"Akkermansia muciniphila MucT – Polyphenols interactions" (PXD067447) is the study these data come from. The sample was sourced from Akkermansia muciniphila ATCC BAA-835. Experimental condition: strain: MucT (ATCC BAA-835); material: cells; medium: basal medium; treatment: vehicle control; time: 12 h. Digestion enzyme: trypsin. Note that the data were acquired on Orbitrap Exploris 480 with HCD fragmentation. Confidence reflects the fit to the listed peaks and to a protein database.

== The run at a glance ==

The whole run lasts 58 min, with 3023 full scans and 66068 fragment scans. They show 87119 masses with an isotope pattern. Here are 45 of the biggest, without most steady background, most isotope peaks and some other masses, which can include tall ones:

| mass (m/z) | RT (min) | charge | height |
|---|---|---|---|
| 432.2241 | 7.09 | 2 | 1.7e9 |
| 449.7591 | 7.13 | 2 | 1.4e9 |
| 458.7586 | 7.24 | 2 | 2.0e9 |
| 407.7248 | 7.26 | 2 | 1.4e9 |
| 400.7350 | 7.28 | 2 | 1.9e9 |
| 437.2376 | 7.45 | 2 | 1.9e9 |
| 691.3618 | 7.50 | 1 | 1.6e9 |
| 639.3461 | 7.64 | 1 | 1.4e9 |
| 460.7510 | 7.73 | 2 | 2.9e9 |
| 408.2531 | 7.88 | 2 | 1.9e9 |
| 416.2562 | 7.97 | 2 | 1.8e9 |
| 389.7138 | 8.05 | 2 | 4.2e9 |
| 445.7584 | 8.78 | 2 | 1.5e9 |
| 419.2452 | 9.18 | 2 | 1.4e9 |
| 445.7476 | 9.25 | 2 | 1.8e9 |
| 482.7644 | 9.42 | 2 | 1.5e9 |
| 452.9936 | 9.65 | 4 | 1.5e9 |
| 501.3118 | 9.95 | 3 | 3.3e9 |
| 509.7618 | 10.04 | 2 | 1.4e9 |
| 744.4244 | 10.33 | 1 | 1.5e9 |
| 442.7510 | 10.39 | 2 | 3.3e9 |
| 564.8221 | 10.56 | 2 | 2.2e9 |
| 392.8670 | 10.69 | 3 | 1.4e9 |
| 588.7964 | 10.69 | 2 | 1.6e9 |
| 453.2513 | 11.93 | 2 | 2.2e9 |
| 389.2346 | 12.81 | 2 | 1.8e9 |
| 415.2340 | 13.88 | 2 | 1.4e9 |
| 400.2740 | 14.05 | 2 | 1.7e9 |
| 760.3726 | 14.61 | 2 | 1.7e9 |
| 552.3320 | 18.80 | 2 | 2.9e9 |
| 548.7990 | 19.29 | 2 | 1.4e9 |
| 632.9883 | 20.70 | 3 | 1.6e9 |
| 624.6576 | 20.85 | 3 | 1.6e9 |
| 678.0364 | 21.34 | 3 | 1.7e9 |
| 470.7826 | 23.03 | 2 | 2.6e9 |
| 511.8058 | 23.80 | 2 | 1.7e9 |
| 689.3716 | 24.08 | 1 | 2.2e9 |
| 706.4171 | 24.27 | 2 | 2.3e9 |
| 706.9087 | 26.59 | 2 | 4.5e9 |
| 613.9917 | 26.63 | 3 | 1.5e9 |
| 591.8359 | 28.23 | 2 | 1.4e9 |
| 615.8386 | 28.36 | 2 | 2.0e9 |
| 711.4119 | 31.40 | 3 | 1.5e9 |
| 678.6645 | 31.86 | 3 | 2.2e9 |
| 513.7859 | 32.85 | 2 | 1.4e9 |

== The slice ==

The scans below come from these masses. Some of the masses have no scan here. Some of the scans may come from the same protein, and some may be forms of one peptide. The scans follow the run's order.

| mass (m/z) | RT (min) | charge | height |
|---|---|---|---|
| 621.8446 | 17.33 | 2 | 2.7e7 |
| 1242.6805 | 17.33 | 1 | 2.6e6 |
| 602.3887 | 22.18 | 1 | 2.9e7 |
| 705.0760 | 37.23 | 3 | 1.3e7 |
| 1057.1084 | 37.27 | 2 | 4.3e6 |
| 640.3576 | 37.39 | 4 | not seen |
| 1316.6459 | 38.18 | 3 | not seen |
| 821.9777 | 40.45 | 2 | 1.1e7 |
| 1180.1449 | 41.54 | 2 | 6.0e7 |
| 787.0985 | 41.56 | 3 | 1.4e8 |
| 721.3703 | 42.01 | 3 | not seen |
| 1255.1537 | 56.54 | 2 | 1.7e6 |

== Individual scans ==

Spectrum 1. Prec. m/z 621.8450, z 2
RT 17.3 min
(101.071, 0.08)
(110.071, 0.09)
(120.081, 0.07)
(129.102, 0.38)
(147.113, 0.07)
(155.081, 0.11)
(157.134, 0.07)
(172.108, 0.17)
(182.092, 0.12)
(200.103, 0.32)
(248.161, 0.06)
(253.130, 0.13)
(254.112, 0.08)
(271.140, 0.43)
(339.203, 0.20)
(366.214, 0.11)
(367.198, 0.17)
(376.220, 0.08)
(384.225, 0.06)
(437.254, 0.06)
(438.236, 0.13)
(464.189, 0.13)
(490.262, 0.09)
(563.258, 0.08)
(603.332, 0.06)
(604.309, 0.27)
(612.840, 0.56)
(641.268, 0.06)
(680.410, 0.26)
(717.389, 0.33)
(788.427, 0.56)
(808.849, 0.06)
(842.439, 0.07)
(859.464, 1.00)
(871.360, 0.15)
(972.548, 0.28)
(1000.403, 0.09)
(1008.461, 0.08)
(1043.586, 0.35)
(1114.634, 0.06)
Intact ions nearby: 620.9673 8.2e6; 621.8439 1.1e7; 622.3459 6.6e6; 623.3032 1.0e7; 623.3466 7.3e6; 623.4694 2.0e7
Shortlist:
* QAAIAALNNGATK (99%)
Protein: Aminotransferase (Amuc_1589, B2ULM2)
Identified fragments:
m/z 147.113: y1
m/z 248.161: y2
m/z 376.220: y4
m/z 490.262: y5
m/z 604.309: y6
m/z 717.389: y7
m/z 788.427: y8
m/z 859.464: y9
m/z 972.548: y10
m/z 1043.586: y11
m/z 200.103: b2
m/z 271.140: b3
m/z 384.225: b4
m/z 129.102: y1-H2O
m/z 842.439: y9-NH3
m/z 182.092: b2-H2O
m/z 253.130: b3-H2O
m/z 254.112: b3-NH3
m/z 366.214: b4-H2O
m/z 367.198: b4-NH3
m/z 437.254: b5-H2O
m/z 438.236: b5-NH3
m/z 101.071: a1
m/z 172.108: a2
m/z 612.840: parent-H2O++

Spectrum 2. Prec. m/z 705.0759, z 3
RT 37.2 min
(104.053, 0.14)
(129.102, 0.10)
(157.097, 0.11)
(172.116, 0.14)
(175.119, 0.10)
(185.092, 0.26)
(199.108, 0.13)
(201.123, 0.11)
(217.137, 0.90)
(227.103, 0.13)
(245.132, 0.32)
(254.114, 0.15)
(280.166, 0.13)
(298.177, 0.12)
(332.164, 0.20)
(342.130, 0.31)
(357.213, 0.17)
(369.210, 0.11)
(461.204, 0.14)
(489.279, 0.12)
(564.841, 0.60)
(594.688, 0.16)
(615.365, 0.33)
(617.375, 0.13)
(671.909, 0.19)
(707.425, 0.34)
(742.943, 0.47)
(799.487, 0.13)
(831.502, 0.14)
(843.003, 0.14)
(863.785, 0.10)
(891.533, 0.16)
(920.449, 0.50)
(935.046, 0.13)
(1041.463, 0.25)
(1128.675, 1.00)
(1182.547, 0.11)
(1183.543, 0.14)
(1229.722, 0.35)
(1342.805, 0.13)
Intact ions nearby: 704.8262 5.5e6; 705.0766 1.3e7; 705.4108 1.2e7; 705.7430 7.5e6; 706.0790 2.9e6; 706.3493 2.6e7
Shortlist:
* MISPSIAALTPSLTLKVTNR (99%)
Protein: Aminotransferase (Amuc_1589, B2ULM2)
Identified fragments:
m/z 175.119: y1
m/z 489.279: y4
m/z 617.375: y5
m/z 831.502: y7
m/z 1128.675: y10
m/z 564.841: y10++
m/z 1229.722: y11
m/z 615.365: y11++
m/z 1342.805: y12
m/z 671.909: y12++
m/z 707.425: y13++
m/z 742.943: y14++
m/z 799.487: y15++
m/z 843.003: y16++
m/z 891.533: y17++
m/z 594.688: y17+++
m/z 935.046: y18++
m/z 245.132: b2
m/z 332.164: b3
m/z 217.137: a2
m/z 157.097: internal-SP-CO
m/z 185.092: internal-SP
m/z 199.108: internal-TP
m/z 201.123: internal-IS
m/z 280.166: internal-ISP-H2O
m/z 298.177: internal-ISP
m/z 357.213: internal-AALT
m/z 104.053: imm(M)

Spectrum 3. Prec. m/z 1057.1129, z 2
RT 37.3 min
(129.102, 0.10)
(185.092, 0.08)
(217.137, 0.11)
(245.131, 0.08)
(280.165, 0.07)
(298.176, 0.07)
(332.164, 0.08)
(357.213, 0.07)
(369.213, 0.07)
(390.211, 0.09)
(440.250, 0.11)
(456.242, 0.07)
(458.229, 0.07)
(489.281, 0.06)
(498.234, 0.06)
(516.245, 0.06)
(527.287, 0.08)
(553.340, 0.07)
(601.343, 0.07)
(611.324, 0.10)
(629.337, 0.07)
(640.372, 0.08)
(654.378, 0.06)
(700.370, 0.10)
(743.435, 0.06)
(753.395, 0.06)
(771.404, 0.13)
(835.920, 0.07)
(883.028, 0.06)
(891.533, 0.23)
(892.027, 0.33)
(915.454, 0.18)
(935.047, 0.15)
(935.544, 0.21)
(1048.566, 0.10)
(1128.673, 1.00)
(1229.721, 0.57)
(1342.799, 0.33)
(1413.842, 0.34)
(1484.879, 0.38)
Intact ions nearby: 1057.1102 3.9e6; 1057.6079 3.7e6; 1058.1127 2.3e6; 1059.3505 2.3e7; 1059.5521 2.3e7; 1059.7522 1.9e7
The same neutral mass as scan 2, in a different charge state and at about the same time. Recurring here: that scan's b2, b3, y4, y10, y11, y12, y17++ and y18++.
Shortlist:
* MISPSIAALTPSLTLKVTNR (99%)
Protein: Aminotransferase (Amuc_1589, B2ULM2)
Identified fragments:
m/z 390.211: y3
m/z 489.281: y4
m/z 1128.673: y10
m/z 1229.721: y11
m/z 1342.799: y12
m/z 1413.842: y13
m/z 1484.879: y14
m/z 891.533: y17++
m/z 935.047: y18++
m/z 245.131: b2
m/z 332.164: b3
m/z 516.245: b5
m/z 629.337: b6
m/z 700.370: b7
m/z 771.404: b8
m/z 883.028: y17-NH3++
m/z 498.234: b5-H2O
m/z 611.324: b6-H2O
m/z 753.395: b8-H2O
m/z 217.137: a2
m/z 185.092: internal-SP
m/z 280.165: internal-ISP-H2O
m/z 298.176: internal-ISP
m/z 357.213: internal-AALT
m/z 369.213: internal-PSIA
m/z 440.250: internal-PSIAA
m/z 892.027: y17++ isotope
m/z 935.544: y18++ isotope

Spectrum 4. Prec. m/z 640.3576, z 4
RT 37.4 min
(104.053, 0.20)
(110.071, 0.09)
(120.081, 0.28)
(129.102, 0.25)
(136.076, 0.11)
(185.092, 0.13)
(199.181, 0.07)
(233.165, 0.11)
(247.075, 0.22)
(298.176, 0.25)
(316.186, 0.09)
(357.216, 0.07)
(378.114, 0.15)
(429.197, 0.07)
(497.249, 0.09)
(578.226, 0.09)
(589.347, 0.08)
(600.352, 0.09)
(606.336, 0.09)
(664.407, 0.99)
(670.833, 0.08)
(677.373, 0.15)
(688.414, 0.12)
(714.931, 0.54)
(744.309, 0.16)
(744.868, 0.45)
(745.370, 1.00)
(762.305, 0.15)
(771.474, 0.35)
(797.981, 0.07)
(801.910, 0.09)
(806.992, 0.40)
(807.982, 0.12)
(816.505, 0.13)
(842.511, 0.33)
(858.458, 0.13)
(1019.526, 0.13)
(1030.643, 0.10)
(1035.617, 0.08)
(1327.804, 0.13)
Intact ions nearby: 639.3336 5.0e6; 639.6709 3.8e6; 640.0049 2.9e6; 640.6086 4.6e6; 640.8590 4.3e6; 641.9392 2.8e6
Shortlist:
* MDMISPSIAALTPSLTLKVTNRAK (99%)
Protein: Aminotransferase (Amuc_1589, B2ULM2)
Identified fragments:
m/z 589.347: y5
m/z 688.414: y6
m/z 816.505: y7
m/z 1030.643: y9
m/z 1327.804: y12
m/z 664.407: y12++
m/z 714.931: y13++
m/z 771.474: y14++
m/z 806.992: y15++
m/z 842.511: y16++
m/z 247.075: b2
m/z 378.114: b3
m/z 578.226: b5
m/z 129.102: y1-H2O
m/z 797.981: y15-H2O++
m/z 744.309: b7-H2O
m/z 185.092: internal-SP
m/z 298.176: internal-ISP
m/z 357.216: internal-AALT
m/z 104.053: imm(M)

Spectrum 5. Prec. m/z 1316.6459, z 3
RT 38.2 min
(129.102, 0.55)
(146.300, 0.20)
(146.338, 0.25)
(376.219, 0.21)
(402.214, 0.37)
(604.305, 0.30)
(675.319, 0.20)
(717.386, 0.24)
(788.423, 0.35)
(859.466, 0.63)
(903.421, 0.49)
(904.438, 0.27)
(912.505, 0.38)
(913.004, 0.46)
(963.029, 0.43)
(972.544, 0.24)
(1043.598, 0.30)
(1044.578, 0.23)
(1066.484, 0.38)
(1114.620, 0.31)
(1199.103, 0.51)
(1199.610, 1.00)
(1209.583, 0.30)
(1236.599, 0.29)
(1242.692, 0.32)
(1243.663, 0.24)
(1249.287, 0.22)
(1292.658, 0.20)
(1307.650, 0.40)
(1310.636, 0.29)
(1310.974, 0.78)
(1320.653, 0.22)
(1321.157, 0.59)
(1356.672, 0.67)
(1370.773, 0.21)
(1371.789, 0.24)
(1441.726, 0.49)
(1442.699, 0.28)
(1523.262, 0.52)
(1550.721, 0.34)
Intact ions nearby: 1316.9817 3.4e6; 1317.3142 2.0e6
Shortlist:
* AMKASGEEVYGLAGGEPEMDTPEN(deam)IKQAAIAALNNGATK (20%)
* AMKASGEEVYGLAGGEPEMDTPENIKQAAIAALNNGATK via the M+1 peak (20%)
* something unlisted (60%)
Protein: Aminotransferase (Amuc_1589, B2ULM2), if the peptide is right
Identified fragments under the best match:
m/z 376.219: y4
m/z 604.305: y6
m/z 717.386: y7
m/z 788.423: y8
m/z 859.466: y9
m/z 972.544: y10
m/z 1043.598: y11
m/z 1114.620: y12
m/z 1242.692: y13
m/z 1370.773: y14
m/z 913.004: y18++
m/z 1199.610: y23++
m/z 1321.157: y26++
m/z 1356.672: y27++
m/z 1441.726: y29++
m/z 1523.262: y30++
m/z 1249.287: y37+++
m/z 402.214: b4
m/z 675.319: b7
m/z 903.421: b9
m/z 1066.484: b10
m/z 1236.599: b12
m/z 1307.650: b13
m/z 1550.721: b16
m/z 129.102: y1-H2O
m/z 1310.636: parent-H2O+++
m/z 1310.974: parent-NH3+++

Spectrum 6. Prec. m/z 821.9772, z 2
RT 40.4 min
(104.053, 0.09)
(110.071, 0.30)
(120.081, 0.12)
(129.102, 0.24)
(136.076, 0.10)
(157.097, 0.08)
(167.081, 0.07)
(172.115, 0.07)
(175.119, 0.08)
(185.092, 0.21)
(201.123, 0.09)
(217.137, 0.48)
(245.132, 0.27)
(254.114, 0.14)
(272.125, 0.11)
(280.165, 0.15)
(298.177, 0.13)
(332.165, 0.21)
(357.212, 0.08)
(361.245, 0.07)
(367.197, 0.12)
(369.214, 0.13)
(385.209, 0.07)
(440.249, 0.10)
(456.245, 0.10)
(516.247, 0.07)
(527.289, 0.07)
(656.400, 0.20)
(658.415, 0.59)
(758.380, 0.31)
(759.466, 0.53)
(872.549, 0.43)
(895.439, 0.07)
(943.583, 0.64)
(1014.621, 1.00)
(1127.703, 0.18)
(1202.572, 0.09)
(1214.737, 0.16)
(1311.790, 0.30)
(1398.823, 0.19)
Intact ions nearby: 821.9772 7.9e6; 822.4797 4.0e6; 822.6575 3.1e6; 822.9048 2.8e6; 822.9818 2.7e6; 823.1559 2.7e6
Relative to scan 2, this peptide measures about 470.27 Da lighter. Shared peaks include scan 2's b2 and b3. Moved by the same mass, divided by the ion's charge: that scan's y7 to 361.245 (y3 here), y10 to 658.415 (y6 here), y11 to 759.466 (y7 here), y12 to 872.549 (y8 here), y17++ to 656.400 (y13++ here).
Shortlist:
* MISPSIAALTPSLTLK (99%)
Protein: Aminotransferase (Amuc_1589, B2ULM2)
Identified fragments:
m/z 361.245: y3
m/z 658.415: y6
m/z 759.466: y7
m/z 872.549: y8
m/z 943.583: y9
m/z 1014.621: y10
m/z 1127.703: y11
m/z 1214.737: y12
m/z 1311.790: y13
m/z 656.400: y13++
m/z 1398.823: y14
m/z 245.132: b2
m/z 332.165: b3
m/z 516.247: b5
m/z 129.102: y1-H2O
m/z 217.137: a2
m/z 157.097: internal-SP-CO
m/z 167.081: internal-SP-H2O
m/z 185.092: internal-SP
m/z 201.123: internal-IS
m/z 254.114: internal-SPS-H2O
m/z 272.125: internal-SPS
m/z 280.165: internal-ISP-H2O
m/z 298.177: internal-ISP
m/z 357.212: internal-AALT
m/z 369.214: internal-PSIA
m/z 385.209: internal-ISPS
m/z 440.249: internal-PSIAA
m/z 104.053: imm(M)

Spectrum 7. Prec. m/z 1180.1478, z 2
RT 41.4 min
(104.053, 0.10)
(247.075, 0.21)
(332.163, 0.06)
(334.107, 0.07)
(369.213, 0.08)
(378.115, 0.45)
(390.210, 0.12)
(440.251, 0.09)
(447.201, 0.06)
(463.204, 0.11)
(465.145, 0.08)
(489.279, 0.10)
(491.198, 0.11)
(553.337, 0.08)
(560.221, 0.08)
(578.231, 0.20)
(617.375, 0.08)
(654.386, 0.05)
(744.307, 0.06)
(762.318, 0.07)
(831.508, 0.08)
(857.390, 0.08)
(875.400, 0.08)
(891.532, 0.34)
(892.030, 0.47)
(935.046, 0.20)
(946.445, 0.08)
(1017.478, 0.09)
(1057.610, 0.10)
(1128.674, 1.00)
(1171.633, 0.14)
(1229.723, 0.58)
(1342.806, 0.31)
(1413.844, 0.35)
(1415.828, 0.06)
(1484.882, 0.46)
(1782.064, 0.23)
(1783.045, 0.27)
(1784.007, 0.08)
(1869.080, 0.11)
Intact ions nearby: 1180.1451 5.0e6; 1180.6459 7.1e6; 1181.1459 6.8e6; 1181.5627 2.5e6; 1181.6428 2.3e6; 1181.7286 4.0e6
Against scan 4, this peptide measures about 199.12 Da lighter. The peaks in common include that scan's b2, b3 and b5. Shifted by that mass: scan 4's y7 to 617.375 (y5 here), y9 to 831.508 (y7 here), y12 to 1128.674 (y10 here).
Shortlist:
* MDMISPSIAALTPSLTLKVTNR (99%)
Protein: Aminotransferase (Amuc_1589, B2ULM2)
Identified fragments:
m/z 390.210: y3
m/z 489.279: y4
m/z 617.375: y5
m/z 831.508: y7
m/z 1128.674: y10
m/z 1229.723: y11
m/z 1342.806: y12
m/z 1413.844: y13
m/z 1484.882: y14
m/z 1782.064: y17
m/z 891.532: y17++
m/z 1869.080: y18
m/z 935.046: y18++
m/z 247.075: b2
m/z 378.115: b3
m/z 491.198: b4
m/z 578.231: b5
m/z 762.318: b7
m/z 875.400: b8
m/z 946.445: b9
m/z 1017.478: b10
m/z 560.221: b5-H2O
m/z 744.307: b7-H2O
m/z 857.390: b8-H2O
m/z 463.204: a4
m/z 1171.633: parent-NH3++
m/z 332.163: internal-MIS
m/z 369.213: internal-PSIA
m/z 440.251: internal-PSIAA
m/z 553.337: internal-PSIAAL
m/z 104.053: imm(M)
m/z 892.030: y17++ isotope

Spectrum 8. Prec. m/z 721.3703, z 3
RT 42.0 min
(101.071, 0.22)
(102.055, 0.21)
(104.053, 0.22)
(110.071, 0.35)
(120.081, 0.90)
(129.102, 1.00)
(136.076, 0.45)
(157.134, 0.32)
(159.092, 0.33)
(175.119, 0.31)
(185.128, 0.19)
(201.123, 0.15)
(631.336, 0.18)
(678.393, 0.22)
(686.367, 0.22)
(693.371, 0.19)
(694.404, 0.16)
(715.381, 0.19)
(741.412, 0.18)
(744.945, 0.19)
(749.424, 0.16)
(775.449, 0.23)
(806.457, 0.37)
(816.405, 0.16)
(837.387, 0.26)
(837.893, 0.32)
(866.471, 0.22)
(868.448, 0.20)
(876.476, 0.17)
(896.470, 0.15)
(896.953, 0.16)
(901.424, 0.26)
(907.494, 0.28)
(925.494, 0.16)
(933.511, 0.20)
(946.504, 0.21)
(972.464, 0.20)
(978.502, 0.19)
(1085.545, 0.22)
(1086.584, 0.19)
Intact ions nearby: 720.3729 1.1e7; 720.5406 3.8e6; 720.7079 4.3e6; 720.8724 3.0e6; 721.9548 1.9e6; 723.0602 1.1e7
Shortlist: unknown

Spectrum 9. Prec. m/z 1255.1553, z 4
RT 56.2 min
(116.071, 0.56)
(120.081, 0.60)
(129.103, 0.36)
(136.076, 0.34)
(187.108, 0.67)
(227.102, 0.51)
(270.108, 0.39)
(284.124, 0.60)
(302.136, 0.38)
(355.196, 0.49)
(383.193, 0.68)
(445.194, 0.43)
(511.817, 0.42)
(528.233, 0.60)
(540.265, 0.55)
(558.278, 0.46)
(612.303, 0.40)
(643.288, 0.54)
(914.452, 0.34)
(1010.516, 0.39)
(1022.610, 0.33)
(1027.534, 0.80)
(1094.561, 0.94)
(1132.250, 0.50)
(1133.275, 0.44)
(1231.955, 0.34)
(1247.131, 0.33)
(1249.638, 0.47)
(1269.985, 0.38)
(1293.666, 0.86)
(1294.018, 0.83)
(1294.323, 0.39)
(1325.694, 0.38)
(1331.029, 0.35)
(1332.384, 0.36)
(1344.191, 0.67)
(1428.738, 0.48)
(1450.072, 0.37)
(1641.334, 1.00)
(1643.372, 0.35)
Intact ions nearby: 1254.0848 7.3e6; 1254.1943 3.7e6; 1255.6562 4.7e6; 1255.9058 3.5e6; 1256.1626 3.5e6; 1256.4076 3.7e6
Shortlist: not identified

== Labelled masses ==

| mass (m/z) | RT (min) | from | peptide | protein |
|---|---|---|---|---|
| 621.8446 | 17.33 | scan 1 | QAAIAALNNGATK | Aminotransferase (B2ULM2) |
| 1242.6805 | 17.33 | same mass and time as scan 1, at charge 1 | QAAIAALNNGATK | Aminotransferase (B2ULM2) |
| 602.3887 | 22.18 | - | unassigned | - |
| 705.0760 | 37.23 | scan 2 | MISPSIAALTPSLTLKVTNR | Aminotransferase (B2ULM2) |
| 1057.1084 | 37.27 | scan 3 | MISPSIAALTPSLTLKVTNR | Aminotransferase (B2ULM2) |
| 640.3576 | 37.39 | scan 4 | MDMISPSIAALTPSLTLKVTNRAK | Aminotransferase (B2ULM2) |
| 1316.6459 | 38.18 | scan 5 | AMKASGEEVYGLAGGEPEMDTPEN(deam)IKQAAIAALNNGATK (only a guess) | Aminotransferase (B2ULM2), if the peptide is right |
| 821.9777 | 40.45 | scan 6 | MISPSIAALTPSLTLK | Aminotransferase (B2ULM2) |
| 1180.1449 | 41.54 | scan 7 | MDMISPSIAALTPSLTLKVTNR | Aminotransferase (B2ULM2) |
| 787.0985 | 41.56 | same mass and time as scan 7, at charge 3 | MDMISPSIAALTPSLTLKVTNR | Aminotransferase (B2ULM2) |
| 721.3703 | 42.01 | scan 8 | unassigned | - |
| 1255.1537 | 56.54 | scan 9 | unassigned | - |

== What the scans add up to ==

- Scans 1, 2, 3, 4, 6 and 7: 5 peptides of Aminotransferase (Amuc_1589, B2ULM2). These scans cover residues 1-24 and 51-63 of its 388 residues. Scan 5 may belong here too.